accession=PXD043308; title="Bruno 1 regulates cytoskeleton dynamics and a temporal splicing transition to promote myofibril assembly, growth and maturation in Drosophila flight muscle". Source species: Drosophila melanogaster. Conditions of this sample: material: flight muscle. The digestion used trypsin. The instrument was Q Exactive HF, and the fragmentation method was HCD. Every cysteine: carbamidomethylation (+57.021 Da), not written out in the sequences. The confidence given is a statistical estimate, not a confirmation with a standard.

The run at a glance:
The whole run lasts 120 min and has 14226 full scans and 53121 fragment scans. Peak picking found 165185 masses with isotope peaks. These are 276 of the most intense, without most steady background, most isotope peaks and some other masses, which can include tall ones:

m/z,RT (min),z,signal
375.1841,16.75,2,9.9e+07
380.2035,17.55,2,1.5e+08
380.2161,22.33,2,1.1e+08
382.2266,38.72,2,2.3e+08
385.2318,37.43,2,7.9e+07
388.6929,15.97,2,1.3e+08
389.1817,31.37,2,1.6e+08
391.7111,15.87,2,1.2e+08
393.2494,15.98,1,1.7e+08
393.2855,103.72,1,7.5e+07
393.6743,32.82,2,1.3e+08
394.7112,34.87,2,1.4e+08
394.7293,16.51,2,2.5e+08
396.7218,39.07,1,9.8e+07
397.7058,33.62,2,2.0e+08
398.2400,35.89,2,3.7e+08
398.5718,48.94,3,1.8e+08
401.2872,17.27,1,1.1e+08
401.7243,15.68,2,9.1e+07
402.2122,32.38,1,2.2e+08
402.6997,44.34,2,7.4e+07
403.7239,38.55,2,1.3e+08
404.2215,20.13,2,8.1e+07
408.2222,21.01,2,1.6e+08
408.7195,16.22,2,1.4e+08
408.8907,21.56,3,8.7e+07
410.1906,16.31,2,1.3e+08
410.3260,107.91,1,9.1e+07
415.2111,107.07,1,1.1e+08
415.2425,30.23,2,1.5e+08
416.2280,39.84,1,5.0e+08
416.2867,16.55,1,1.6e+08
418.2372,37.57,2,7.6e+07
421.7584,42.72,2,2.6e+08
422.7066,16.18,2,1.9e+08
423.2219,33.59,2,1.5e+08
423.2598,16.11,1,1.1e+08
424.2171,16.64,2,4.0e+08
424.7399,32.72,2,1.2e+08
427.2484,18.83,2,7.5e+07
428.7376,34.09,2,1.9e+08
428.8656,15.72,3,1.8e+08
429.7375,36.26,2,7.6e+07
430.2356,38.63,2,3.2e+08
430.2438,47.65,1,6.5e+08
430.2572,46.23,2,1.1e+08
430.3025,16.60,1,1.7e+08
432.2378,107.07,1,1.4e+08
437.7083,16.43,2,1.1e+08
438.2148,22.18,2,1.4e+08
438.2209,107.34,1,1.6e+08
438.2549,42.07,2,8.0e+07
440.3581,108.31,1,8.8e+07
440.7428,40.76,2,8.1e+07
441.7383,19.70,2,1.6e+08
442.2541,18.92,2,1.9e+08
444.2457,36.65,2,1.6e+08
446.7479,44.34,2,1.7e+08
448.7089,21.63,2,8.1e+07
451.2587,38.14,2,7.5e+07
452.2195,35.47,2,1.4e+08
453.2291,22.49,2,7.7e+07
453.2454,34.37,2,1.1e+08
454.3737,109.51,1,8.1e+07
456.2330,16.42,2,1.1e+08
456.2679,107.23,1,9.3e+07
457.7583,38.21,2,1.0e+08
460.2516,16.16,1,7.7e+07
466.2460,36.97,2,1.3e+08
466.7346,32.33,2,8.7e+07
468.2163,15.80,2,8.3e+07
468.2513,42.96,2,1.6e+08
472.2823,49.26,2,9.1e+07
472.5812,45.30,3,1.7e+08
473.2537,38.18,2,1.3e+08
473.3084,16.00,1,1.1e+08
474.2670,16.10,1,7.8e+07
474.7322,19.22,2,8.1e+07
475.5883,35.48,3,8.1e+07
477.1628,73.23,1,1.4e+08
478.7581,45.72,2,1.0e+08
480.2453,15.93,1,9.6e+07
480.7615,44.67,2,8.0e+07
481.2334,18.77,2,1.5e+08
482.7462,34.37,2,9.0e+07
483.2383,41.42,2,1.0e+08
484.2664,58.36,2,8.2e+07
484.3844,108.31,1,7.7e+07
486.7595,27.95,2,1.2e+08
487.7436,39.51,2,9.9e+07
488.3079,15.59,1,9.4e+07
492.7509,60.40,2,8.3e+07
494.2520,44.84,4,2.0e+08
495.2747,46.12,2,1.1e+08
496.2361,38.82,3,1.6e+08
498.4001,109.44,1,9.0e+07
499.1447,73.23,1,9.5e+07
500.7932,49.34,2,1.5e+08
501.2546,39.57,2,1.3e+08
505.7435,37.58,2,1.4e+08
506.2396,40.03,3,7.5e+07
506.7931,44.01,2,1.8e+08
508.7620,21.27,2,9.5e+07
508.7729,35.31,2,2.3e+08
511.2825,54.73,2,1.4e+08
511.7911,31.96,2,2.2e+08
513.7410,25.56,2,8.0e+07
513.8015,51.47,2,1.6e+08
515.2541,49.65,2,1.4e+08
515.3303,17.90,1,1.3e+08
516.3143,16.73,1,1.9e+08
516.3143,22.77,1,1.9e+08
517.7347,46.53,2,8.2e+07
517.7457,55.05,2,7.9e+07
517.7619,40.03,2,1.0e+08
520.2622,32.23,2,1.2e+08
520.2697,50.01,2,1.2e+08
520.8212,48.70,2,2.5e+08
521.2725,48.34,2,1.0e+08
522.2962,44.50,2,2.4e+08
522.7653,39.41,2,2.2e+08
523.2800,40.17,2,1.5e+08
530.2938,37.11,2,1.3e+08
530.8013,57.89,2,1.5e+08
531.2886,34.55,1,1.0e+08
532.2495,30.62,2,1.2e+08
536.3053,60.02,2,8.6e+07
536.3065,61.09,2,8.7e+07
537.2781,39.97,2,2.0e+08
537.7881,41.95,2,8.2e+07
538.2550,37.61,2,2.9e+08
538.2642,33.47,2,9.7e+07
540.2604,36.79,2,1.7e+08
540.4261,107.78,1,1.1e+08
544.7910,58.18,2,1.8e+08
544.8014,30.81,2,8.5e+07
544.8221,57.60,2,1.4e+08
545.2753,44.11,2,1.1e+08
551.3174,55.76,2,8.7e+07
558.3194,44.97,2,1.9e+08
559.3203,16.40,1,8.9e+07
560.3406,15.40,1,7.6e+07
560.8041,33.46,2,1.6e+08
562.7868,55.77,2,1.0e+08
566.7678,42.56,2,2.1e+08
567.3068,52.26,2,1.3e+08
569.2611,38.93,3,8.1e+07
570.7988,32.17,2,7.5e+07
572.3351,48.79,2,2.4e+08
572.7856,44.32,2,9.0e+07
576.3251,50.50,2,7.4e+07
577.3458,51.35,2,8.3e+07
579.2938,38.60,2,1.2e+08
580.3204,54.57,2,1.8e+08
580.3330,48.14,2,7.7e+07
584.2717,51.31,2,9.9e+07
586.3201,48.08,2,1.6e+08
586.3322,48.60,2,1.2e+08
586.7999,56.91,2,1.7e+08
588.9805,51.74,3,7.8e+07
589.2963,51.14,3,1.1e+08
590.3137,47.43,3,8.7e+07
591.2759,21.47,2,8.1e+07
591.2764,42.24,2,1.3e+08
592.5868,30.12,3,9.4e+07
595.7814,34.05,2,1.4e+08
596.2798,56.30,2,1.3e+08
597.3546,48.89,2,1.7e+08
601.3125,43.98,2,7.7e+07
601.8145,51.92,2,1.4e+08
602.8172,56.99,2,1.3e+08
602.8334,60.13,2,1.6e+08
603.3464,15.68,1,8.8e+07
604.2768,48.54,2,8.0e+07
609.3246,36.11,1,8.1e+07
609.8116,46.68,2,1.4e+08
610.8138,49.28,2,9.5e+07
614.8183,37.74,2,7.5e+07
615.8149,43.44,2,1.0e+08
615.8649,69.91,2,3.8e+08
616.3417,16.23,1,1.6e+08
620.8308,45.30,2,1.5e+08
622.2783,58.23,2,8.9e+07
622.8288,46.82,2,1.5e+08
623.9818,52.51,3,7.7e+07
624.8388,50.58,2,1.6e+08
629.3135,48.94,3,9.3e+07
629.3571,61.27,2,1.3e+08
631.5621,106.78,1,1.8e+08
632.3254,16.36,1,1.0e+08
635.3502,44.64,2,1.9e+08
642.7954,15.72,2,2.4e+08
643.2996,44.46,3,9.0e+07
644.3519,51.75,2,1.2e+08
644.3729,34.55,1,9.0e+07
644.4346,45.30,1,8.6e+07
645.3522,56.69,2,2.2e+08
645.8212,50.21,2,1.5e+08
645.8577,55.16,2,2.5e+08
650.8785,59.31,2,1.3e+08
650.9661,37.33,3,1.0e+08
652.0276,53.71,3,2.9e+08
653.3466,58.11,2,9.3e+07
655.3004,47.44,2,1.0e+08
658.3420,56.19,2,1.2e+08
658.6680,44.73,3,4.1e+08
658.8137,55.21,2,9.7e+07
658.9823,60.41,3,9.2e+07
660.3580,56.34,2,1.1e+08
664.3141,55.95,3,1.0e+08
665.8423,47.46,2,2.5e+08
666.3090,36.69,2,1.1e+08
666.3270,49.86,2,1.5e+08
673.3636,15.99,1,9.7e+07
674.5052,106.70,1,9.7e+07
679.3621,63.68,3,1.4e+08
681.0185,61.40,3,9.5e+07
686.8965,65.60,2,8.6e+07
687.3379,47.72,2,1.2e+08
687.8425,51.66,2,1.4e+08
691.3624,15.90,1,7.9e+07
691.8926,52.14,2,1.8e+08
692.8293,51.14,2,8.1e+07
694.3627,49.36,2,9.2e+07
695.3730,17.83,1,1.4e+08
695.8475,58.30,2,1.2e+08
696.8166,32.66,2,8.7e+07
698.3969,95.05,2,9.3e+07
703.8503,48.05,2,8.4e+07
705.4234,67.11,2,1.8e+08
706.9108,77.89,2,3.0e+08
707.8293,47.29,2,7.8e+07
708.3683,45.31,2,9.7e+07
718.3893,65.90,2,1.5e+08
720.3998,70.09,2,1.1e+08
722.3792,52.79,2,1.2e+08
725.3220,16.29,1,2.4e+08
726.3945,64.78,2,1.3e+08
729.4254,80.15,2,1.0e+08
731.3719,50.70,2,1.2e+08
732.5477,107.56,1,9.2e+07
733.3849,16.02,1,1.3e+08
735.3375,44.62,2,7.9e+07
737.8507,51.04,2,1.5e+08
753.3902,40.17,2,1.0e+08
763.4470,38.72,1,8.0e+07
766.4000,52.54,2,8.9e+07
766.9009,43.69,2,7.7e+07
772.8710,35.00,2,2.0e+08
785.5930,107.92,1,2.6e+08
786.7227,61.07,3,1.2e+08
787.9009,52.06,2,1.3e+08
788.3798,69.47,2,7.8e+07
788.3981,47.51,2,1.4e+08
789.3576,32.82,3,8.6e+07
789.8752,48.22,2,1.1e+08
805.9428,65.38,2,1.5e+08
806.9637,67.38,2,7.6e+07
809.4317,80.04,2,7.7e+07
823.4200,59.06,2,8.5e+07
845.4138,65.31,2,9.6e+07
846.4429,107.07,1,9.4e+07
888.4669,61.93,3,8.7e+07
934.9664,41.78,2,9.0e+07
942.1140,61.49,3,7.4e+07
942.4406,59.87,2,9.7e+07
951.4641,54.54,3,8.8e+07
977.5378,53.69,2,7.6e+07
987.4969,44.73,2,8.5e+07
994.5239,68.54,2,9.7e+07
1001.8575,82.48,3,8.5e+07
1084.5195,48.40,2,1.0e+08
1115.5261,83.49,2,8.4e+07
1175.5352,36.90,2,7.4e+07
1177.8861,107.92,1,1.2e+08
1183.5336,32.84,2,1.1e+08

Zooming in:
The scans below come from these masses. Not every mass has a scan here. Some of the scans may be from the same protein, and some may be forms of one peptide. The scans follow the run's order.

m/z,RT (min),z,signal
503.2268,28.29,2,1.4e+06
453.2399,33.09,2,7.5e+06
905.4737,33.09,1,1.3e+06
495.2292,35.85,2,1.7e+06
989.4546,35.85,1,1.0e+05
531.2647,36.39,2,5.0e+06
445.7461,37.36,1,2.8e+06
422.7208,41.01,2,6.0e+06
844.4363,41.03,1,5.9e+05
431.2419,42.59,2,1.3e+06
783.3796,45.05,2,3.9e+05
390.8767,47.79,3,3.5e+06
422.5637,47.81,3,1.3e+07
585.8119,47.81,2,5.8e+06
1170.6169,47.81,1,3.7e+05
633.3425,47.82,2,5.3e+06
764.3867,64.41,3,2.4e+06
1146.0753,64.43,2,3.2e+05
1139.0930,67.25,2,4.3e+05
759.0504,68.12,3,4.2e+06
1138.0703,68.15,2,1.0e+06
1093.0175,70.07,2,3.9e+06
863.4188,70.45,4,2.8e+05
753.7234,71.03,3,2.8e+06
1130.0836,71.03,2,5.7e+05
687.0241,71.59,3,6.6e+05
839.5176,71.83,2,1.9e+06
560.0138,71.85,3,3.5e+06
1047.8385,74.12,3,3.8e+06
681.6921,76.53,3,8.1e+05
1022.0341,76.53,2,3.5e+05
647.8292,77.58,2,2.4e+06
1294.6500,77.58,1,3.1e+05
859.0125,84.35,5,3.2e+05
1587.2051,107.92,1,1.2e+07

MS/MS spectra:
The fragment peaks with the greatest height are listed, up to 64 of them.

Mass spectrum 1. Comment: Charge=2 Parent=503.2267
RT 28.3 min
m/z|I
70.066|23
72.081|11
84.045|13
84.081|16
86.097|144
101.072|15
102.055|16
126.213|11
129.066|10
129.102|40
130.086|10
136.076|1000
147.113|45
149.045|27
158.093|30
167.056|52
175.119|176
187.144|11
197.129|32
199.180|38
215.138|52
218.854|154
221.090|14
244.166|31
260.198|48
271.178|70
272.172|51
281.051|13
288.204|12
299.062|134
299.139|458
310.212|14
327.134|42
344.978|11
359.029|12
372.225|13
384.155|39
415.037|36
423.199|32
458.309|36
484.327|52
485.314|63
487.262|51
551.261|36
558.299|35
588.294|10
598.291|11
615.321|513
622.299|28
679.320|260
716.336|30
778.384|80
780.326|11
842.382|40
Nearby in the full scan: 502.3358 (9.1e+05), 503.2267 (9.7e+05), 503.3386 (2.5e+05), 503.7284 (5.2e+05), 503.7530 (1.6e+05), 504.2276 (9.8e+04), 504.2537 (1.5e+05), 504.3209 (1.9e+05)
Labelled peaks: [(175.119, "y1"), (423.199, "y3"), (551.261, "y4"), (622.299, "y5"), (679.320, "y6"), (842.382, "y7"), (327.134, "b2"), (384.155, "b3"), (158.093, "y1-NH3"), (487.262, "y4-CH4SO"), (558.299, "y5-CH4SO"), (615.321, "y6-CH4SO"), (778.384, "y7-CH4SO"), (299.139, "a2"), (129.066, "int. GA"), (221.090, "int. YG"), (84.045, "imm Q-NH3"), (101.072, "imm Q"), (136.076, "imm Y")]
Sequence: YYGAQTM[Oxidation]R
Assignment confidence: 99%
Protein: fumarate hydratase (Fum1, Q8SXM1)

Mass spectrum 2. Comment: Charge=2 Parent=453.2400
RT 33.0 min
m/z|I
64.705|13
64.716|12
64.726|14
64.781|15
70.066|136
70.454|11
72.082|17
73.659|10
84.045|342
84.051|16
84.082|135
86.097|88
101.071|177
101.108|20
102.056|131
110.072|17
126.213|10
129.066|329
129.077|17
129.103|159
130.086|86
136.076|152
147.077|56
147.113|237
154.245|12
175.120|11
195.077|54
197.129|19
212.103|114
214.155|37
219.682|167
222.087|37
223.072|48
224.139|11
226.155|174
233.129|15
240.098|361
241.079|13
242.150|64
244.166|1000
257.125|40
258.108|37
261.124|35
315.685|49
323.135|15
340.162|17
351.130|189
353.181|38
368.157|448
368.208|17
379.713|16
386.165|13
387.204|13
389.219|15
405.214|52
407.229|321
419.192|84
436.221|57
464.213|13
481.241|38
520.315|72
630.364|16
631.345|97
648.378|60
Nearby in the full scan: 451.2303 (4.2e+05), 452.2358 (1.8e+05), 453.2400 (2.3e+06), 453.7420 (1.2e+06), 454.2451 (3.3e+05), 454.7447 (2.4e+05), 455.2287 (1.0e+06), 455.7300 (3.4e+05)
Labelled peaks: [(147.113, "y1"), (244.166, "y2"), (407.229, "y3"), (520.315, "y4"), (648.378, "y5"), (258.108, "b2"), (386.165, "b3"), (129.103, "y1-H2O"), (130.086, "y1-NH3"), (226.155, "y2-H2O"), (389.219, "y3-H2O"), (631.345, "y5-NH3"), (240.098, "b2-H2O"), (241.079, "b2-NH3"), (368.157, "b3-H2O"), (481.241, "b4-H2O"), (102.056, "a1"), (214.155, "int. QL-CO"), (233.129, "int. YP-CO"), (242.150, "int. QL"), (257.125, "int. QQ"), (261.124, "int. YP"), (405.214, "int. QLY"), (70.066, "imm P"), (84.045, "imm E-H2O"), (84.082, "imm K-NH3"), (86.097, "imm L/I"), (101.071, "imm Q"), (101.108, "imm K"), (136.076, "imm Y")]
Sequence: EQQLYPK
Assignment confidence: 99%
Protein: MIP15314p (CG16936-RA, D2NUG2)

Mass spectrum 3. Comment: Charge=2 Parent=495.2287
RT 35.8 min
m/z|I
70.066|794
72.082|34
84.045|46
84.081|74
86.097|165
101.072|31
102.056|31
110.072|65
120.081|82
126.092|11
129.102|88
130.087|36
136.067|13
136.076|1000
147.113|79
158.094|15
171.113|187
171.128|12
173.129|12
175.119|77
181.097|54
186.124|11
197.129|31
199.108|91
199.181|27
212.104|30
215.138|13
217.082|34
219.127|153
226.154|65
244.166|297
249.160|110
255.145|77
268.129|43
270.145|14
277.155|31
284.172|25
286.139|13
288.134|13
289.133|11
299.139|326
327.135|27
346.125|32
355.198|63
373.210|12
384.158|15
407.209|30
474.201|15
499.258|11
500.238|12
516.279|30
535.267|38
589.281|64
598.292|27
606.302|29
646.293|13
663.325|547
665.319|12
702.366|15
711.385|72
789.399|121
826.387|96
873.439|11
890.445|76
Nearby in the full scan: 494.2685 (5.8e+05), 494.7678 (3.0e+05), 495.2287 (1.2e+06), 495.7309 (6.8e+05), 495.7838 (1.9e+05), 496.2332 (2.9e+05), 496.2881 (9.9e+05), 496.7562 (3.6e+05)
Compared with scan 1, this peptide measures about 16.00 Da lighter. Shared peaks include that scan's b2, b3 and y1. Shifted by that mass: that scan's y3 to 407.209, y4 to 535.267, y5 to 606.302, y6 to 663.325, y7 to 826.387.
Labelled peaks: [(175.119, "y1"), (407.209, "y3"), (535.267, "y4"), (606.302, "y5"), (663.325, "y6"), (826.387, "y7"), (327.135, "b2"), (384.158, "b3"), (158.094, "y1-NH3"), (289.133, "y2-NH3"), (589.281, "y5-NH3"), (646.293, "y6-NH3"), (299.139, "a2"), (84.045, "imm Q-NH3"), (101.072, "imm Q"), (136.076, "imm Y")]
Sequence: YYGAQTMR
Assignment confidence: 99%
Protein: fumarate hydratase (Fum1, Q8SXM1)

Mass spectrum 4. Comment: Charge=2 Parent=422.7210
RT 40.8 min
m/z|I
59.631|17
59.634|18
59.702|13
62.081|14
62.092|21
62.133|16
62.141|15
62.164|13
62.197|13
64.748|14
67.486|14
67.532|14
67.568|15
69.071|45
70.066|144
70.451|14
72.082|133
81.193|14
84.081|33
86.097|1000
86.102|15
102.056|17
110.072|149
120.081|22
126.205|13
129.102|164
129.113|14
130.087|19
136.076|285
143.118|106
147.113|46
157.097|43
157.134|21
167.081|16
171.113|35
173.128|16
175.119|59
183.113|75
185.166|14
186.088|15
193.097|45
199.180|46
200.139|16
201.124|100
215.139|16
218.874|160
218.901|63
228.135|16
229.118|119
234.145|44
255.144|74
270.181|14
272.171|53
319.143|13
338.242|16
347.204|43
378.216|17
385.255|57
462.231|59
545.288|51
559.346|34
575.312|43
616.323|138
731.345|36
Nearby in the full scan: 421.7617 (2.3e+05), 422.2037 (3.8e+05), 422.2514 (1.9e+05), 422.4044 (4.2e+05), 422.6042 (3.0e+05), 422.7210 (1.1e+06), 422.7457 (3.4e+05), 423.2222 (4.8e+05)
Labelled peaks: [(175.119, "y1"), (272.171, "y2"), (385.255, "y3"), (545.288, "y4"), (616.323, "y5"), (731.345, "y6"), (229.118, "b2"), (255.144, "y2-NH3"), (201.124, "a2"), (70.066, "imm P"), (86.097, "imm L/I"), (129.113, "imm R")]
Sequence: IDACLPR
Assignment confidence: 99%
Protein: fumarate hydratase (Fum1, Q8SXM1)

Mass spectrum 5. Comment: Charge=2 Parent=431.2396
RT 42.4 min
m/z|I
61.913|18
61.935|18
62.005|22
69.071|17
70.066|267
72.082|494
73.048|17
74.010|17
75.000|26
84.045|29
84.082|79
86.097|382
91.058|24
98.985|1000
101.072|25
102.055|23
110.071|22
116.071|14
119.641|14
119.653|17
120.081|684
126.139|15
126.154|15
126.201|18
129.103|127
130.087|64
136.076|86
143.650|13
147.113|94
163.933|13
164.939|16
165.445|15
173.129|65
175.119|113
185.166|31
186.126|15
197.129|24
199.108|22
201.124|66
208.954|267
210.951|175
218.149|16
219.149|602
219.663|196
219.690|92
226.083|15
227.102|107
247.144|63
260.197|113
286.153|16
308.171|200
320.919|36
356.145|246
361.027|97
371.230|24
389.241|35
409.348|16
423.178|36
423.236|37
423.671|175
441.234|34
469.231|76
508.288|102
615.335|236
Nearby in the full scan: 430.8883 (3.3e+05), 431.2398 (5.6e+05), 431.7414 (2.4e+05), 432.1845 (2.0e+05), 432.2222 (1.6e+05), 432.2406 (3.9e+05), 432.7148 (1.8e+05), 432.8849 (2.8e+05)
Labelled peaks: [(147.113, "y1"), (260.197, "y2"), (389.241, "y3"), (615.335, "y5"), (308.171, "y5++"), (247.144, "b2"), (129.103, "y1-H2O"), (130.087, "y1-NH3"), (371.230, "y3-H2O"), (219.149, "a2"), (197.129, "int. VP"), (199.108, "int. PE-CO"), (227.102, "int. PE"), (356.145, "int. PEE"), (469.231, "int. PEEI"), (70.066, "imm P"), (72.082, "imm V"), (84.045, "imm E-H2O"), (84.082, "imm K-NH3"), (86.097, "imm L/I"), (102.055, "imm E"), (120.081, "imm F")]
Sequence: FVPEEIK
Assignment confidence: 80%
Protein: Methionine aminopeptidase (CG5188-RA, H1UUC3), if the peptide is right

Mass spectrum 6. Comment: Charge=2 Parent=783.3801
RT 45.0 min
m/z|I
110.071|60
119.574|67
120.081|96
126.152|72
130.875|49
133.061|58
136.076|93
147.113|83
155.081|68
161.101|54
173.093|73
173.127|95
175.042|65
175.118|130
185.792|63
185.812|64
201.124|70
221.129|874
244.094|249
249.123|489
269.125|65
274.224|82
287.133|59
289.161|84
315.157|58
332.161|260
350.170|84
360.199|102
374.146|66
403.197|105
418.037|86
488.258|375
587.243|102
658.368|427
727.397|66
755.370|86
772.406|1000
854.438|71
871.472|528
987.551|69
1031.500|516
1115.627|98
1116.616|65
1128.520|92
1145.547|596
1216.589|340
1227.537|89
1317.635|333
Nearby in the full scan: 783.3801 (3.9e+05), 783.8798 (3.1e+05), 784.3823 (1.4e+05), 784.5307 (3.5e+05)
Labelled peaks: [(175.118, "y1"), (289.161, "y2"), (360.199, "y3"), (488.258, "y4"), (658.368, "y6"), (772.406, "y7"), (871.472, "y8"), (1031.500, "y9"), (1145.547, "y10"), (1216.589, "y11"), (1317.635, "y12"), (249.123, "b2"), (350.170, "b3"), (854.438, "y8-NH3"), (1128.520, "y10-NH3"), (332.161, "b3-H2O"), (403.197, "b4-H2O"), (221.129, "a2"), (155.081, "int. TA-H2O"), (173.093, "int. TA"), (269.125, "int. TAN-H2O"), (287.133, "int. TAN"), (374.146, "int. NCV"), (120.081, "imm F")]
Sequence: TFTANCVNGIQANR
Assignment confidence: 99%
Protein: fumarate hydratase (Fum1, Q8SXM1)

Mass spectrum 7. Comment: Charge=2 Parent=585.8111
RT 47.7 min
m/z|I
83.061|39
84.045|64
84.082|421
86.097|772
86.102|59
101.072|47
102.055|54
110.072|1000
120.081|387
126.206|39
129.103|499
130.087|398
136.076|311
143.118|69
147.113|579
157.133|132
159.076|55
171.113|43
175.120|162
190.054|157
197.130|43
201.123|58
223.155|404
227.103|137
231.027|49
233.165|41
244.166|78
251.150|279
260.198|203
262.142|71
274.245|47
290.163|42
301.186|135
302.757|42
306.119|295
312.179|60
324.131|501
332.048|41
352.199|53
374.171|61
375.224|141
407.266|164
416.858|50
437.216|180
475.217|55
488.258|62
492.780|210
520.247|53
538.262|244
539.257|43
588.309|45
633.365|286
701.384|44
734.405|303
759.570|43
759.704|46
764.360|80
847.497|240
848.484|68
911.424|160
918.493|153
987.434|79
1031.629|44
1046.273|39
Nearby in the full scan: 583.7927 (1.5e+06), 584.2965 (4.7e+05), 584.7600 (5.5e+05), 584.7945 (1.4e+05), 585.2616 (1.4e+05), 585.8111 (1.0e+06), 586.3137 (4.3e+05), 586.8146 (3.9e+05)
Labelled peaks: [(147.113, "y1"), (260.198, "y2"), (407.266, "y3"), (633.365, "y5"), (734.405, "y6"), (847.497, "y7"), (492.780, "y8++"), (324.131, "b3"), (437.216, "b4"), (538.262, "b5"), (764.360, "b7"), (911.424, "b8"), (129.103, "y1-H2O"), (130.087, "y1-NH3"), (306.119, "b3-H2O"), (520.247, "b5-H2O"), (159.076, "a2"), (223.155, "int. HL-CO"), (227.103, "int. PE"), (251.150, "int. HL"), (352.199, "int. HLT"), (374.171, "int. PEF"), (475.217, "int. TPEF"), (84.045, "imm E-H2O"), (84.082, "imm K-NH3"), (86.097, "imm L/I"), (102.055, "imm E"), (110.072, "imm H"), (120.081, "imm F")]
Sequence: GEHLTPEFLK
Assignment confidence: 99%
Protein: MIP15314p (CG16936-RA, D2NUG2)

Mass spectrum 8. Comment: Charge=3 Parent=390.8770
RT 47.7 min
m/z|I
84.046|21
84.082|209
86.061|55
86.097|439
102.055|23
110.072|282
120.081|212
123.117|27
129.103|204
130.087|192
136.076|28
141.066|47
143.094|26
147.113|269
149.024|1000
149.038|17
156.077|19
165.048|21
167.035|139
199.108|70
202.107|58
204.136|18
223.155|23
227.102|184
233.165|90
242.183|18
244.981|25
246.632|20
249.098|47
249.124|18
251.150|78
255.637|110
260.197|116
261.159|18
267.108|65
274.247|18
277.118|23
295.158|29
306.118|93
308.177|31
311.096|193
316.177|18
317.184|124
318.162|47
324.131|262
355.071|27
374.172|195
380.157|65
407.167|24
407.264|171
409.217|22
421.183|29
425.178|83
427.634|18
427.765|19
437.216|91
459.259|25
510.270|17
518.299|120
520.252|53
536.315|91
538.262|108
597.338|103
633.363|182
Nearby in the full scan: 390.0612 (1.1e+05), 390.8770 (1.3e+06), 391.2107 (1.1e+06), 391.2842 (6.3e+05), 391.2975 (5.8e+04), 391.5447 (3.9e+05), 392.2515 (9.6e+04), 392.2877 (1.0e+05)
The same neutral mass as scan 7, in a different charge state and at about the same time. Recurring here: scan 7's b3, b4, b5, y1, y2, y3 and y5.
Labelled peaks: [(147.113, "y1"), (260.197, "y2"), (407.264, "y3"), (204.136, "y3++"), (536.315, "y4"), (633.363, "y5"), (317.184, "y5++"), (324.131, "b3"), (437.216, "b4"), (538.262, "b5"), (318.162, "b6++"), (129.103, "y1-H2O"), (130.087, "y1-NH3"), (518.299, "y4-H2O"), (308.177, "y5-H2O++"), (306.118, "b3-H2O"), (520.252, "b5-H2O"), (409.217, "a4"), (510.270, "a5"), (199.108, "int. TP"), (223.155, "int. HL-CO"), (227.102, "int. PE"), (233.165, "int. FL-CO"), (249.098, "int. EH-H2O"), (249.124, "int. EF-CO"), (251.150, "int. HL"), (261.159, "int. FL"), (267.108, "int. EH"), (277.118, "int. EF"), (374.172, "int. PEF"), (84.046, "imm E-H2O"), (84.082, "imm K-NH3"), (86.097, "imm L/I"), (102.055, "imm E"), (110.072, "imm H"), (120.081, "imm F")]
Sequence: GEHLTPEFLK
Assignment confidence: 99%
Protein: MIP15314p (CG16936-RA, D2NUG2)

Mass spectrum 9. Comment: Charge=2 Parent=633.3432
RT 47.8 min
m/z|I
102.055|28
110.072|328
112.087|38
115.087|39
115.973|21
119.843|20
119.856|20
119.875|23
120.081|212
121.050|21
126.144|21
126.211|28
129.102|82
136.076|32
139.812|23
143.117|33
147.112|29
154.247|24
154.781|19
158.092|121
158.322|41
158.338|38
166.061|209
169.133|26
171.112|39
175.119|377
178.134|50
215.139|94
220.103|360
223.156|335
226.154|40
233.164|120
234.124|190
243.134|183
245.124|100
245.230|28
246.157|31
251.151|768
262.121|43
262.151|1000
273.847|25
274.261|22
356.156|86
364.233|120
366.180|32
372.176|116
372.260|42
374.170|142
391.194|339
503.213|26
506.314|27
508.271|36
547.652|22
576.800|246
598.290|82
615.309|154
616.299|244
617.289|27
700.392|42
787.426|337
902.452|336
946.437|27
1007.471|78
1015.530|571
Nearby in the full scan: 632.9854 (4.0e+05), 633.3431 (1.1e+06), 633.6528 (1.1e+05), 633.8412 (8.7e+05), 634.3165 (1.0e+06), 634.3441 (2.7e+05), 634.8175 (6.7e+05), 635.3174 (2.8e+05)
Labelled peaks: [(175.119, "y1"), (246.157, "y2"), (506.314, "y4"), (700.392, "y6"), (787.426, "y7"), (902.452, "y8"), (1015.530, "y9"), (508.271, "y9++"), (576.800, "y10++"), (251.151, "b2"), (364.233, "b3"), (158.092, "y1-NH3"), (223.156, "a2"), (366.180, "int. HLD"), (110.072, "imm H"), (112.087, "imm R-NH3"), (120.081, "imm F")]
Sequence: LHLDSGHLFAR
Assignment confidence: 99%
Protein: MIP15314p (CG16936-RA, D2NUG2)

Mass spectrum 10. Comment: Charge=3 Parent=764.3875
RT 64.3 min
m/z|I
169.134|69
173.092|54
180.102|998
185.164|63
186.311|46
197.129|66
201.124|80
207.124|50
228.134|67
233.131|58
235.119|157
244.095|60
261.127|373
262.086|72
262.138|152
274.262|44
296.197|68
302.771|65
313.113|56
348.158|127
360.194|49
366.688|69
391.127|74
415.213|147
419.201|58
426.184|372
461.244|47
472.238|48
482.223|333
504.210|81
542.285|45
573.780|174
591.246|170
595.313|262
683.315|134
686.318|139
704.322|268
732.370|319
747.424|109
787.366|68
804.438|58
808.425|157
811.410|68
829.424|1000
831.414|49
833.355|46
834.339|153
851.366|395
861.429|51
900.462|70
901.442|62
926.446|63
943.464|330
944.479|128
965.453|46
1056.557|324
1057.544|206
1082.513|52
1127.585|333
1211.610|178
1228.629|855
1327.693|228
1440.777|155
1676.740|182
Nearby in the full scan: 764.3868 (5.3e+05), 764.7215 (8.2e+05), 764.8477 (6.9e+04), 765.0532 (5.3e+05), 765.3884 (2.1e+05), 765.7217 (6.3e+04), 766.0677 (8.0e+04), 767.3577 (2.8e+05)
Labelled peaks: [(262.138, "y2"), (482.223, "y4"), (595.313, "y5"), (732.370, "y6"), (366.688, "y6++"), (829.424, "y7"), (415.213, "y7++"), (943.464, "y8"), (472.238, "y8++"), (1056.557, "y9"), (1127.585, "y10"), (1228.629, "y11"), (1327.693, "y12"), (1440.777, "y13"), (261.127, "b2"), (504.210, "b4"), (591.246, "b5"), (704.322, "b6"), (851.366, "b7"), (811.410, "y7-H2O"), (926.446, "y8-NH3"), (1211.610, "y11-NH3"), (197.129, "b2-CH4SO"), (686.318, "b6-H2O"), (787.366, "b7-CH4SO"), (833.355, "b7-H2O"), (834.339, "b7-NH3"), (233.131, "a2"), (173.092, "int. TA"), (201.124, "int. SL"), (207.124, "int. PH-CO"), (228.134, "int. LN"), (235.119, "int. PH"), (244.095, "int. NE"), (262.086, "int. M[Oxidation]N"), (348.158, "int. SLM[Oxidation]"), (360.194, "int. M[Oxidation]LV"), (391.127, "int. M[Oxidation]NE"), (461.244, "int. SLM[Oxidation]L"), (683.315, "int. PHIGYD")]
Sequence: IM[Oxidation]NESLM[Oxidation]LVTALNPHIGYDK
Assignment confidence: 99%
Protein: fumarate hydratase (Fum1, Q8SXM1)

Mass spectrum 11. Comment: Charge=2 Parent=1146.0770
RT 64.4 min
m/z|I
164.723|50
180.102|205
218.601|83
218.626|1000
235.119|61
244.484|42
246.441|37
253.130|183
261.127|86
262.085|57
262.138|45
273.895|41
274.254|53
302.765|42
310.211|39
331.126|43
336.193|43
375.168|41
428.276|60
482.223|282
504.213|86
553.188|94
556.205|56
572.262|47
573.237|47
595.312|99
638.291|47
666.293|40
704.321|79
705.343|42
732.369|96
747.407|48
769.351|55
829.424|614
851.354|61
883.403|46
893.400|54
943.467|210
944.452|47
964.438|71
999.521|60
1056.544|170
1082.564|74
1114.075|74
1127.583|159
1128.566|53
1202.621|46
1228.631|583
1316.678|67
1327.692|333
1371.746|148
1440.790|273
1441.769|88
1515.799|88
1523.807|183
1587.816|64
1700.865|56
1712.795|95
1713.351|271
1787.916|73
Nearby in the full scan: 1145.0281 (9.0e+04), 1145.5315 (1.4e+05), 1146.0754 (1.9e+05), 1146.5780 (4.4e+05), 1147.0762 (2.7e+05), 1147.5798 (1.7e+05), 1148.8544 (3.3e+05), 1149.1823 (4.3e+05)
The same neutral mass as scan 10, in a different charge state and at about the same time. Shared peaks include that scan's y6, y7, y8, y9, y10, y11, y12 and y13.
Labelled peaks: [(262.138, "y2"), (482.223, "y4"), (595.312, "y5"), (732.369, "y6"), (829.424, "y7"), (943.467, "y8"), (1056.544, "y9"), (1127.583, "y10"), (1228.631, "y11"), (1327.692, "y12"), (1440.790, "y13"), (1587.816, "y14"), (1787.916, "y16"), (261.127, "b2"), (375.168, "b3"), (504.213, "b4"), (704.321, "b6"), (851.354, "b7"), (964.438, "b8"), (573.237, "b5-H2O"), (999.521, "b9-CH4SO"), (1114.075, "precursor-CH4SO++"), (235.119, "int. PH"), (262.085, "int. M[Oxidation]N"), (331.126, "int. NES")]
Sequence: IM[Oxidation]NESLM[Oxidation]LVTALNPHIGYDK
Assignment confidence: 99%
Protein: fumarate hydratase (Fum1, Q8SXM1)

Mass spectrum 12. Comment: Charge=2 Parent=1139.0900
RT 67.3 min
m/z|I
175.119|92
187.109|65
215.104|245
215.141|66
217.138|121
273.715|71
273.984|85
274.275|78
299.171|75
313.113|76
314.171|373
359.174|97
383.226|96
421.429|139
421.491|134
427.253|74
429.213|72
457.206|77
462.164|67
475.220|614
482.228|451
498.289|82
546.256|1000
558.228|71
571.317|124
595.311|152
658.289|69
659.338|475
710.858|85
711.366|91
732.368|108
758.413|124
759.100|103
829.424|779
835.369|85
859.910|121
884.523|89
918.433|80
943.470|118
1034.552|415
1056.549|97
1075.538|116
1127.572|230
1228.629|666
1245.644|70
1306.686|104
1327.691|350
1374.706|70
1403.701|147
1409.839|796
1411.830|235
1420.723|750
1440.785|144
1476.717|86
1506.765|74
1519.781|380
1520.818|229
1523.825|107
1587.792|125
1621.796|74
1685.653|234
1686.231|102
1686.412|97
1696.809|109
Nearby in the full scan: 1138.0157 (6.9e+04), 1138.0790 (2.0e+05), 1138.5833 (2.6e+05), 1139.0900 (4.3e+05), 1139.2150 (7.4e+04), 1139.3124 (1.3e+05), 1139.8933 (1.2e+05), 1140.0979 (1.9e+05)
Labelled peaks: [(482.228, "y4"), (595.311, "y5"), (732.368, "y6"), (829.424, "y7"), (943.470, "y8"), (1056.549, "y9"), (1127.572, "y10"), (1228.629, "y11"), (1327.691, "y12"), (1440.785, "y13"), (1587.792, "y14"), (359.174, "b3"), (835.369, "b7"), (1523.825, "y14-CH4SO"), (558.228, "b5-NH3"), (217.138, "a2"), (299.171, "int. ALN"), (462.164, "int. MNES")]
Sequence: IMNESLM[Oxidation]LVTALNPHIGYDK at M+2
Assignment confidence: 90%
Protein: fumarate hydratase (Fum1, Q8SXM1)

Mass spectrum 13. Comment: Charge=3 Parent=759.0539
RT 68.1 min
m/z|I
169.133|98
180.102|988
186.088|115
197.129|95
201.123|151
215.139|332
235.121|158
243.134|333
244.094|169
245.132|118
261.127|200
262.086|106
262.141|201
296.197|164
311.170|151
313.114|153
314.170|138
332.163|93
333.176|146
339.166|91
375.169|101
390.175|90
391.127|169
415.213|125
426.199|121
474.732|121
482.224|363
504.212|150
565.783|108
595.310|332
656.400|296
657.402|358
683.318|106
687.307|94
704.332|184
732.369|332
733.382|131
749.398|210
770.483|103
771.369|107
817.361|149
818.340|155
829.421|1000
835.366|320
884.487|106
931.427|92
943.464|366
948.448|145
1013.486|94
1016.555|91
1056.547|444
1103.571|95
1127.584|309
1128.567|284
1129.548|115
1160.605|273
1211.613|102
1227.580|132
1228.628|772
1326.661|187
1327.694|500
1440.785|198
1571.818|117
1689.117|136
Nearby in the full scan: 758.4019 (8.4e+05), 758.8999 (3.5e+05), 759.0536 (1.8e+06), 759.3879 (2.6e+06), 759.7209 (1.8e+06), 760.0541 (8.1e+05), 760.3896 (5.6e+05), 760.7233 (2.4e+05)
Against scan 11, this peptide measures about 16.00 Da lighter. Shared peaks include scan 11's y6, y7, y8, y9, y10, y11, y12 and y13. Moved by the same mass: scan 11's b7 to 835.366, b8 to 948.448, y14 to 1571.818.
Labelled peaks: [(262.141, "y2"), (482.224, "y4"), (595.310, "y5"), (732.369, "y6"), (829.421, "y7"), (415.213, "y7++"), (943.464, "y8"), (1056.547, "y9"), (1127.584, "y10"), (1228.628, "y11"), (1327.694, "y12"), (1440.785, "y13"), (1571.818, "y14"), (261.127, "b2"), (375.169, "b3"), (504.212, "b4"), (704.332, "b6"), (835.366, "b7"), (948.448, "b8"), (1211.613, "y11-NH3"), (197.129, "b2-CH4SO"), (311.170, "b3-CH4SO"), (687.307, "b6-NH3"), (771.369, "b7-CH4SO"), (817.361, "b7-H2O"), (818.340, "b7-NH3"), (931.427, "b8-NH3"), (201.123, "int. SL"), (244.094, "int. NE"), (245.132, "int. LM"), (262.086, "int. M[Oxidation]N"), (332.163, "int. SLM"), (391.127, "int. M[Oxidation]NE"), (683.318, "int. PHIGYD")]
Sequence: IM[Oxidation]NESLMLVTALNPHIGYDK
Assignment confidence: 99%
Protein: fumarate hydratase (Fum1, Q8SXM1)

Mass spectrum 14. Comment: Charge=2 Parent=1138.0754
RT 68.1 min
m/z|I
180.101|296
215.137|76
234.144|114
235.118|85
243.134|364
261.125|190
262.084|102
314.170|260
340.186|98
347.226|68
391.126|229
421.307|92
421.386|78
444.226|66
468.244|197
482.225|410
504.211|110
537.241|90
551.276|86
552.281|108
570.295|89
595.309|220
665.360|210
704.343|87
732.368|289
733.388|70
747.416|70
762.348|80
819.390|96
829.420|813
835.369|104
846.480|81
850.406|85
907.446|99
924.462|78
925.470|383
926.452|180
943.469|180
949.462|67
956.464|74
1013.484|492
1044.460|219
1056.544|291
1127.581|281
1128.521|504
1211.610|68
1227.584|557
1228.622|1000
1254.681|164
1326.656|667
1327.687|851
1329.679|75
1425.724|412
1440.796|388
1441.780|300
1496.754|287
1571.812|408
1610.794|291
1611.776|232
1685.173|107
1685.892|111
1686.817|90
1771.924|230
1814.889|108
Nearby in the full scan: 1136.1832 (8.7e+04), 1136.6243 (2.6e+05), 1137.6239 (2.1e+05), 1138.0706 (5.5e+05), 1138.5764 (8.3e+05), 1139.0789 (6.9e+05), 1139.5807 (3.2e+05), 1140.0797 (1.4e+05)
The same neutral mass as scan 13, at another charge and at about the same time. Recurring here: scan 13's y7, y8, y9, y10, y11, y12, y13 and y14.
Labelled peaks: [(482.225, "y4"), (595.309, "y5"), (732.368, "y6"), (829.420, "y7"), (943.469, "y8"), (1056.544, "y9"), (1127.581, "y10"), (1228.622, "y11"), (1327.687, "y12"), (1440.796, "y13"), (1571.812, "y14"), (1771.924, "y16"), (261.125, "b2"), (504.211, "b4"), (835.369, "b7"), (925.470, "y8-H2O"), (926.452, "y8-NH3"), (1211.610, "y11-NH3"), (235.118, "int. PH"), (262.084, "int. M[Oxidation]N"), (391.126, "int. M[Oxidation]NE")]
Sequence: IM[Oxidation]NESLMLVTALNPHIGYDK
Assignment confidence: 99%
Protein: fumarate hydratase (Fum1, Q8SXM1)

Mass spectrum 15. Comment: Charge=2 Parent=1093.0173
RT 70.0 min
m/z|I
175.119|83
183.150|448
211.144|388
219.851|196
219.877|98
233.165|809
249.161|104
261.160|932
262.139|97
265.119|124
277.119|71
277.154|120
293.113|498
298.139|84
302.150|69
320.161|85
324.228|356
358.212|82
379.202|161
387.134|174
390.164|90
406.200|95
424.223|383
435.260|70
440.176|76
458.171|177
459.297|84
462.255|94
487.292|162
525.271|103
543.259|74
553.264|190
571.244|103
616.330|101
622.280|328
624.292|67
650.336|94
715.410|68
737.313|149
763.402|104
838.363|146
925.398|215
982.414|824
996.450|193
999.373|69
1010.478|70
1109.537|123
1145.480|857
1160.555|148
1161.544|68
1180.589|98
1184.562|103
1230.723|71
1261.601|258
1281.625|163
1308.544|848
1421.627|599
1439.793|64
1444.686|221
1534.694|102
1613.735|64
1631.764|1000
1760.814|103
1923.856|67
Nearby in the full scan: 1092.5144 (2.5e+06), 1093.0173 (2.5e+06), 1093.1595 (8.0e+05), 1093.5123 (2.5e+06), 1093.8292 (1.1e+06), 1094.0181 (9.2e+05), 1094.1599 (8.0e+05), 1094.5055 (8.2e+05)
Labelled peaks: [(262.139, "y2"), (462.255, "y4"), (622.280, "y5"), (737.313, "y6"), (838.363, "y7"), (925.398, "y8"), (982.414, "y9"), (1145.480, "y10"), (1308.544, "y11"), (1421.627, "y12"), (1534.694, "y13"), (1631.764, "y14"), (1760.814, "y15"), (1923.856, "y16"), (261.160, "b2"), (424.223, "b3"), (553.264, "b4"), (763.402, "b6"), (1613.735, "y14-H2O"), (1010.478, "y17-NH3++"), (233.165, "a2"), (525.271, "a4"), (183.150, "int. PI-CO"), (211.144, "int. PI"), (249.161, "int. LY-CO"), (265.119, "int. YE-CO"), (277.154, "int. LY"), (293.113, "int. YE"), (324.228, "int. PIL"), (390.164, "int. YEP"), (406.200, "int. LYE"), (487.292, "int. PILY")]
Sequence: FLYEPILYYGSTDCSIDK at M+1
Assignment confidence: 99%
Protein: MIP15314p (CG16936-RA, D2NUG2)

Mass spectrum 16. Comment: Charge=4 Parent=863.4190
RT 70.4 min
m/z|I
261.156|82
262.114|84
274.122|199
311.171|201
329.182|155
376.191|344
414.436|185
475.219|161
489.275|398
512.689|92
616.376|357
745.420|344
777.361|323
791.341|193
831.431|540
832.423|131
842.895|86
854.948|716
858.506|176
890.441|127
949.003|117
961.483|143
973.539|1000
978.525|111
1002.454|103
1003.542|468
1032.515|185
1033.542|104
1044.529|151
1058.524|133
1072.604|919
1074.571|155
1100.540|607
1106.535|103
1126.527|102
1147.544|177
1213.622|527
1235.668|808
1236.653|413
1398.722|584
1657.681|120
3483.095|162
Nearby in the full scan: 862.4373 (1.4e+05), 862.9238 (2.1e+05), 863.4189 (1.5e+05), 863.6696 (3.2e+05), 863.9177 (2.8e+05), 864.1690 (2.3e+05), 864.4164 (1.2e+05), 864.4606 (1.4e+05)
Labelled peaks: [(376.191, "y3"), (489.275, "y4"), (831.431, "y7"), (1044.529, "y9"), (791.341, "b6"), (1100.540, "b9"), (1213.622, "b10")]
Sequence: LYDDHFPLVIWQTGSGTQSNM[Oxidation]NVNEVISNR
Assignment confidence: 60%
Protein: fumarate hydratase (Fum1, Q8SXM1), if the peptide is right
Probably co-isolated: QSLYYVDLEAGSLLR/2 at m/z 863.96, with b3 329.182, y6 616.376, y7 745.420, y8 858.506, y10 1072.604, y11 1235.668, y12 1398.722

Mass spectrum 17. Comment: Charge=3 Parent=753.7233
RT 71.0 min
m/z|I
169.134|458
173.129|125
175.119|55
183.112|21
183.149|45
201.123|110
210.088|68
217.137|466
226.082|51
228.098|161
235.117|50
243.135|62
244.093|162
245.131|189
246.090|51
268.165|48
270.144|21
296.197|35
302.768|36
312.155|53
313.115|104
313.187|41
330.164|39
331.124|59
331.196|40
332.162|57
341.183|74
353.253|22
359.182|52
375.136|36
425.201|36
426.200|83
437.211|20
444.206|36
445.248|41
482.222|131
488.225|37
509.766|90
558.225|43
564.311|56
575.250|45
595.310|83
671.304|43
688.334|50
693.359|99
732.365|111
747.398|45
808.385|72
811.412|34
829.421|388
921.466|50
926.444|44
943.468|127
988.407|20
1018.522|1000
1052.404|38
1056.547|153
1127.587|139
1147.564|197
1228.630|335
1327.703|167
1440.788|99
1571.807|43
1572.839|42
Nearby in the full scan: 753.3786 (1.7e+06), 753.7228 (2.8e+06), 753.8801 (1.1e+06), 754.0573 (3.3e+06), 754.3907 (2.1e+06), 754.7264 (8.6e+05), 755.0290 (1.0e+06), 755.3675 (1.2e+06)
Against scan 14, this peptide measures about 15.99 Da lighter. The peaks in common include scan 14's y7, y8, y9, y10, y11, y12, y13 and y14. Moved by the same mass: scan 14's b2 to 245.131, b4 to 488.225.
Labelled peaks: [(425.201, "y3"), (482.222, "y4"), (595.310, "y5"), (732.365, "y6"), (829.421, "y7"), (943.468, "y8"), (1056.547, "y9"), (1127.587, "y10"), (1228.630, "y11"), (1327.703, "y12"), (1440.788, "y13"), (1571.807, "y14"), (245.131, "b2"), (488.225, "b4"), (575.250, "b5"), (688.334, "b6"), (811.412, "y7-H2O"), (926.444, "y8-NH3"), (558.225, "b5-NH3"), (671.304, "b6-NH3"), (217.137, "a2"), (173.129, "int. SL-CO"), (183.112, "int. SL-H2O"), (201.123, "int. SL"), (226.082, "int. NE-H2O"), (235.117, "int. PH"), (244.093, "int. NE"), (246.090, "int. MN"), (312.155, "int. ESL-H2O"), (313.115, "int. NES-H2O"), (330.164, "int. ESL"), (331.124, "int. NES"), (332.162, "int. SLM"), (375.136, "int. MNE"), (444.206, "int. NESL"), (445.248, "int. SLML")]
Sequence: IMNESLMLVTALNPHIGYDK
Assignment confidence: 99%
Protein: fumarate hydratase (Fum1, Q8SXM1)

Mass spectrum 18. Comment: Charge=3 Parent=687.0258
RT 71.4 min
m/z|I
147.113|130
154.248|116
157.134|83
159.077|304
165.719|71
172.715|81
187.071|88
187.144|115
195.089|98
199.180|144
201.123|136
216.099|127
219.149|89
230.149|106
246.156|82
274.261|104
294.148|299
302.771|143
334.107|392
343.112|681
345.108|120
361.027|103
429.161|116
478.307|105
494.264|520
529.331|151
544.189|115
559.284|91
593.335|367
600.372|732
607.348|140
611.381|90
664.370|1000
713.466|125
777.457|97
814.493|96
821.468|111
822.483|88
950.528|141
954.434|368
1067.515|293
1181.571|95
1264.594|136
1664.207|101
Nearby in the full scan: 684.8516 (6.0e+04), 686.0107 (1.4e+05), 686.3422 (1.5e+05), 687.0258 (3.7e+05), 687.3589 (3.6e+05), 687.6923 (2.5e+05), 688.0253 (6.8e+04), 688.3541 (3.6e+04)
Labelled peaks: [(147.113, "y1"), (294.148, "y2"), (494.264, "y4"), (593.335, "y5"), (664.370, "y6"), (777.457, "y7"), (187.071, "b2"), (334.107, "b3"), (954.434, "b9"), (1067.515, "b10"), (1181.571, "b11"), (230.149, "y2-CH4SO"), (529.331, "y5-CH4SO"), (600.372, "y6-CH4SO"), (1264.594, "b12-H2O"), (159.077, "a2"), (195.089, "int. HG"), (201.123, "int. SL"), (216.099, "int. NT")]
Sequence: DAM[Oxidation]VEVHGVLNTIAVSLM[Oxidation]K
Assignment confidence: 99%
Protein: fumarate hydratase (Fum1, Q8SXM1)

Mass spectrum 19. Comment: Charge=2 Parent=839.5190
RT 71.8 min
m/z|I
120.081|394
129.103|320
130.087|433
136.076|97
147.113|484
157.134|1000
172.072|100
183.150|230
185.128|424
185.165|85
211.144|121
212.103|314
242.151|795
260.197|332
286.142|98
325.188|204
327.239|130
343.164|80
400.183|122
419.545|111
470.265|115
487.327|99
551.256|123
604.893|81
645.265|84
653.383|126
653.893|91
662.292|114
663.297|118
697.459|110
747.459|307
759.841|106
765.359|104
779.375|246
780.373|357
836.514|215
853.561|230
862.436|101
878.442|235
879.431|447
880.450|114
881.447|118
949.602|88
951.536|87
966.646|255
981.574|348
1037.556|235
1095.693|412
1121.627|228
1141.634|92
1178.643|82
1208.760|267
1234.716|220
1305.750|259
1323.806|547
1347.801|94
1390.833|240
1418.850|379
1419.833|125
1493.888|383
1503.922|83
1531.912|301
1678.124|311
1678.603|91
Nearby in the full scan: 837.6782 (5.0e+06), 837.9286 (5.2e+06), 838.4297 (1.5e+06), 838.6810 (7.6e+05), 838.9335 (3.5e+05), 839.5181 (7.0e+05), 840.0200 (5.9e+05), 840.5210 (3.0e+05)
Labelled peaks: [(147.113, "y1"), (260.197, "y2"), (487.327, "y4"), (697.459, "y6"), (853.561, "y7"), (966.646, "y8"), (1095.693, "y9"), (1208.760, "y10"), (604.893, "y10++"), (1323.806, "y11"), (1493.888, "y13"), (747.459, "y13++"), (185.128, "b2"), (242.151, "b3"), (470.265, "b5"), (981.574, "b9"), (1305.750, "b12"), (653.383, "b12++"), (1418.850, "b13"), (1531.912, "b14"), (129.103, "y1-H2O"), (130.087, "y1-NH3"), (949.602, "y8-NH3"), (653.893, "y11-NH3++"), (1419.833, "y12-NH3"), (157.134, "a2"), (1503.922, "a14"), (183.150, "int. PI-CO"), (211.144, "int. PI"), (286.142, "int. GLD"), (325.188, "int. PIN")]
Sequence: AIGLDLELRPINLLK
Assignment confidence: 99%
Protein: MIP15314p (CG16936-RA, D2NUG2)

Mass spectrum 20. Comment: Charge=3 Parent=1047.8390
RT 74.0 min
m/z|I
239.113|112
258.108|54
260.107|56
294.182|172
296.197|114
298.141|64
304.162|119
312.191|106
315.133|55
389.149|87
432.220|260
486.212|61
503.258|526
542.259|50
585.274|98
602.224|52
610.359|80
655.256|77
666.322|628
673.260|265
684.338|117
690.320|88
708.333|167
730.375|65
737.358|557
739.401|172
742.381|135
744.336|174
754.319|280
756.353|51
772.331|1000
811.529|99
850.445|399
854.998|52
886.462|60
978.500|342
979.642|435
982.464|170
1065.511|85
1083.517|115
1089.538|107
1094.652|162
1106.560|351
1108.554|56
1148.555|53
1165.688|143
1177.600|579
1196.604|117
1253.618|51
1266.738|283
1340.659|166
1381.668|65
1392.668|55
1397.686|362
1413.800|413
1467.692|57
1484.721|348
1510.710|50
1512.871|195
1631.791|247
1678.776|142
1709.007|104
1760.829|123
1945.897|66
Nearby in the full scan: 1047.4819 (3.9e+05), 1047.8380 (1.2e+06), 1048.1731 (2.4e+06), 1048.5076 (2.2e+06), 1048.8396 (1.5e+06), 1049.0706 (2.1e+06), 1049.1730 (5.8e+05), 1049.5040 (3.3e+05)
Labelled peaks: [(304.162, "y2"), (432.220, "y3"), (503.258, "y4"), (666.322, "y5"), (737.358, "y6"), (850.445, "y7"), (978.500, "y8"), (1106.560, "y9"), (1177.600, "y10"), (1340.659, "y11"), (1397.686, "y12"), (1484.721, "y13"), (1631.791, "y14"), (1760.829, "y15"), (1945.897, "y17"), (239.113, "b2"), (602.224, "b5"), (673.260, "b6"), (772.331, "b7"), (982.464, "b9"), (1083.517, "b10"), (542.259, "b10++"), (1196.604, "b11"), (1253.618, "b12"), (1381.668, "b13"), (1510.710, "b14"), (1089.538, "y9-NH3"), (1467.692, "y13-NH3"), (1392.668, "y25-H2O++"), (655.256, "b6-H2O"), (708.333, "b7-CH4SO"), (754.319, "b7-H2O"), (1065.511, "b10-H2O"), (744.336, "a7"), (258.108, "int. QE"), (294.182, "int. PLT-H2O"), (312.191, "int. PLT"), (315.133, "int. GQE"), (610.359, "int. PLTLGQ")]
Sequence: THTM[Oxidation]DAVPLTLGQEFSGYAQQLAYAQER
Assignment confidence: 99%
Protein: fumarate hydratase (Fum1, Q8SXM1)

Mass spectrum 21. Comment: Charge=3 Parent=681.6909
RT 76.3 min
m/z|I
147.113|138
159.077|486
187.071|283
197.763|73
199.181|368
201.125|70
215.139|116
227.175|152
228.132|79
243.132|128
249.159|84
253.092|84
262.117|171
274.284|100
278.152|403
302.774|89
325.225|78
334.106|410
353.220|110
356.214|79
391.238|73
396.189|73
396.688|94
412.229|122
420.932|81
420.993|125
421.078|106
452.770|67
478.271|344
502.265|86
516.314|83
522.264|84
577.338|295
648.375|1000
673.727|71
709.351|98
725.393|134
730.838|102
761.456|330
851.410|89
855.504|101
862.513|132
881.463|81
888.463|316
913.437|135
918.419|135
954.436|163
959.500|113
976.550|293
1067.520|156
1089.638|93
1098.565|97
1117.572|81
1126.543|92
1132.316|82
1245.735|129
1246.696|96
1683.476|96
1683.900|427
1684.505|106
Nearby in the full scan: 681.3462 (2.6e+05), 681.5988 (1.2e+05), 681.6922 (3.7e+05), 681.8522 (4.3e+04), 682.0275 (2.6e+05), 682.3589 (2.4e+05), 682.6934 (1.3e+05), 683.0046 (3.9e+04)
Against scan 18, this peptide measures about 16.00 Da lighter. Shared peaks include that scan's b2, b3, b9, b10 and y1. Shifted by that mass: that scan's y2 to 278.152, y4 to 478.271, y5 to 577.338, y6 to 648.375, y7 to 761.456.
Labelled peaks: [(147.113, "y1"), (278.152, "y2"), (391.238, "y3"), (478.271, "y4"), (577.338, "y5"), (648.375, "y6"), (761.456, "y7"), (862.513, "y8"), (976.550, "y9"), (1089.638, "y10"), (1245.735, "y12"), (187.071, "b2"), (334.106, "b3"), (954.436, "b9"), (1067.520, "b10"), (159.077, "a2"), (201.125, "int. SL"), (215.139, "int. TI")]
Sequence: DAM[Oxidation]VEVHGVLNTIAVSLMK
Assignment confidence: 99%
Protein: fumarate hydratase (Fum1, Q8SXM1)

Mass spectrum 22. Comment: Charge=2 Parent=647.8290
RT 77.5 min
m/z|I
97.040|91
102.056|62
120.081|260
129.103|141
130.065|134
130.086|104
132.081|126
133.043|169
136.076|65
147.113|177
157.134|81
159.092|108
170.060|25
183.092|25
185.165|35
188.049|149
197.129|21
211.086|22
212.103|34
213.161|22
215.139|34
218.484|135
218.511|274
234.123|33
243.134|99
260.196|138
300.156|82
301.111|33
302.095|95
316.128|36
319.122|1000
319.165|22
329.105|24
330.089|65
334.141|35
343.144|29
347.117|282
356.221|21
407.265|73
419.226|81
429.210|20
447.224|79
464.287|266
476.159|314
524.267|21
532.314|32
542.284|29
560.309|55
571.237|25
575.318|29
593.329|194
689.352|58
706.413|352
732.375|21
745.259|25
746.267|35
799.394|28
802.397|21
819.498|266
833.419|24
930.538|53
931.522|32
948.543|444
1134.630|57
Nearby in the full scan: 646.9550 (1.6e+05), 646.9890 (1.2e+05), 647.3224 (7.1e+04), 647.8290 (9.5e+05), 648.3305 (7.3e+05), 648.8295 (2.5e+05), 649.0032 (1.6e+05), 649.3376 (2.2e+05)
Labelled peaks: [(147.113, "y1"), (260.196, "y2"), (407.265, "y3"), (464.287, "y4"), (593.329, "y5"), (706.413, "y6"), (819.498, "y7"), (948.543, "y8"), (1134.630, "y9"), (347.117, "b2"), (476.159, "b3"), (129.103, "y1-H2O"), (130.086, "y1-NH3"), (575.318, "y5-H2O"), (930.538, "y8-H2O"), (931.522, "y8-NH3"), (329.105, "b2-H2O"), (571.237, "b4-H2O"), (133.043, "a1"), (319.122, "a2"), (215.139, "int. EI-CO"), (243.134, "int. EI"), (300.156, "int. LEG"), (316.128, "int. WE"), (334.141, "int. EGF"), (356.221, "int. EIL"), (429.210, "int. WEI"), (447.224, "int. LEGF"), (102.056, "imm E"), (120.081, "imm F"), (159.092, "imm W")]
Sequence: CWEILEGFLK
Assignment confidence: 99%
Protein: MIP15314p (CG16936-RA, D2NUG2)

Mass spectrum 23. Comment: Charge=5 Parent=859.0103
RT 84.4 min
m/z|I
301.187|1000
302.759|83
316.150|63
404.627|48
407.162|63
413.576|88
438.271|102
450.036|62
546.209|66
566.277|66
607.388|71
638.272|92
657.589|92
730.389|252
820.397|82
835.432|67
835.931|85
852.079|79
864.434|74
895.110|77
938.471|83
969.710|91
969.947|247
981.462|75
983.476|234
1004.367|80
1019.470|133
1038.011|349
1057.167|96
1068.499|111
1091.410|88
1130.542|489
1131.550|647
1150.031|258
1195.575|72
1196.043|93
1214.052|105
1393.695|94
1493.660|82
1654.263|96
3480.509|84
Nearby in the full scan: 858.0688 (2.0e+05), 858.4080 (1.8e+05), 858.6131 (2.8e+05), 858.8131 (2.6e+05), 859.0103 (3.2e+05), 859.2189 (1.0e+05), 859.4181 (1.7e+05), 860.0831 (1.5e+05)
Labelled peaks: [(301.187, "y3"), (983.476, "y8"), (835.432, "y14++"), (1004.367, "b8"), (1091.410, "b9"), (546.209, "b9++"), (638.272, "b11++"), (1493.660, "b13"), (981.462, "b27+++"), (835.931, "y14++ M+1")]
Sequence: YCDEHDLASIAAFIGHGIGSYFHGPPEILHYYNEIPGK at M+3
Assignment confidence: 45%
Also possible: YCDEHDLASIAAFIGHGIGSYFHGPPEILHYYN[Deamidated]EIPGK at M+2, probability 15%
The 1 Da shift has two readings: isotope or deamidation.
Protein: Methionine aminopeptidase (CG5188-RA, H1UUC3), if the peptide is right

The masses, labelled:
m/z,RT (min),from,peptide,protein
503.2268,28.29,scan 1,YYGAQTM[Oxidation]R,Fum1
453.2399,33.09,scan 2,EQQLYPK,MIP15314p (D2NUG2)
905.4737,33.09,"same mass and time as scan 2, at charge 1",EQQLYPK,MIP15314p (D2NUG2)
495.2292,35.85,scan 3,YYGAQTMR,Fum1
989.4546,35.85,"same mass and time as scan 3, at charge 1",YYGAQTMR,Fum1
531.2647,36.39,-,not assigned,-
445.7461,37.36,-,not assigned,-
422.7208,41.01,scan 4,IDACLPR,Fum1
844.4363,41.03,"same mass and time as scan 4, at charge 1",IDACLPR,Fum1
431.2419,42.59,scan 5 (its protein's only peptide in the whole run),FVPEEIK (uncertain),"Methionine aminopeptidase (H1UUC3), if the peptide is right (rests on one peptide)"
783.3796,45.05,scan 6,TFTANCVNGIQANR,Fum1
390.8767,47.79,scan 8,GEHLTPEFLK,MIP15314p (D2NUG2)
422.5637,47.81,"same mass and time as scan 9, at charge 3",LHLDSGHLFAR,MIP15314p (D2NUG2)
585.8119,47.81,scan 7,GEHLTPEFLK,MIP15314p (D2NUG2)
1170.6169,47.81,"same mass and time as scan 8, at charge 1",GEHLTPEFLK,MIP15314p (D2NUG2)
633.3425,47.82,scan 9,LHLDSGHLFAR,MIP15314p (D2NUG2)
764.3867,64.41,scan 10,IM[Oxidation]NESLM[Oxidation]LVTALNPHIGYDK,Fum1
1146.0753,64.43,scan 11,IM[Oxidation]NESLM[Oxidation]LVTALNPHIGYDK,Fum1
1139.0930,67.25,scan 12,IMNESLM[Oxidation]LVTALNPHIGYDK at M+2,Fum1
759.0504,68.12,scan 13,IM[Oxidation]NESLMLVTALNPHIGYDK,Fum1
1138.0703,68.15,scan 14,IM[Oxidation]NESLMLVTALNPHIGYDK,Fum1
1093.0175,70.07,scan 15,FLYEPILYYGSTDCSIDK at M+1,MIP15314p (D2NUG2)
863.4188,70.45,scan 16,LYDDHFPLVIWQTGSGTQSNM[Oxidation]NVNEVISNR (uncertain),"Fum1, if the peptide is right"
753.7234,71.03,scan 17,IMNESLMLVTALNPHIGYDK,Fum1
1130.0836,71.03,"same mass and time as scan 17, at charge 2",IMNESLMLVTALNPHIGYDK,Fum1
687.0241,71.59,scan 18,DAM[Oxidation]VEVHGVLNTIAVSLM[Oxidation]K,Fum1
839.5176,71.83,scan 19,AIGLDLELRPINLLK,MIP15314p (D2NUG2)
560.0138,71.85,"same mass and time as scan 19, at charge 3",AIGLDLELRPINLLK,MIP15314p (D2NUG2)
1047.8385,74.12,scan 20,THTM[Oxidation]DAVPLTLGQEFSGYAQQLAYAQER,Fum1
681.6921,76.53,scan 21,DAM[Oxidation]VEVHGVLNTIAVSLMK,Fum1
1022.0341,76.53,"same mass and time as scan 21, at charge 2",DAM[Oxidation]VEVHGVLNTIAVSLMK,Fum1
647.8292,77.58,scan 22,CWEILEGFLK,MIP15314p (D2NUG2)
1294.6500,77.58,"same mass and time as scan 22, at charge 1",CWEILEGFLK,MIP15314p (D2NUG2)
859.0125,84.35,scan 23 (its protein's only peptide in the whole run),YCDEHDLASIAAFIGHGIGSYFHGPPEILHYYNEIPGK at M+3 (only a guess),"Methionine aminopeptidase (H1UUC3), if the peptide is right (rests on one peptide)"
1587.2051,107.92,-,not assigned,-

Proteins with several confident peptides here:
- Scans 1, 3, 4, 6, 10, 11, 12, 13, 14, 17, 18, 20 and 21: 6 peptides of fumarate hydratase (Fum1, Q8SXM1). These scans cover residues 51-58, 219-253, 304-322, 414-427 and 433-452 of its 495 residues. Scan 16 may belong here too.
- Scans 2, 7, 8, 9, 15, 19 and 22: 6 peptides of MIP15314p (CG16936-RA, D2NUG2). These scans cover residues 41-65, 100-106, 118-128, 131-148 and 155-164 of its 240 residues.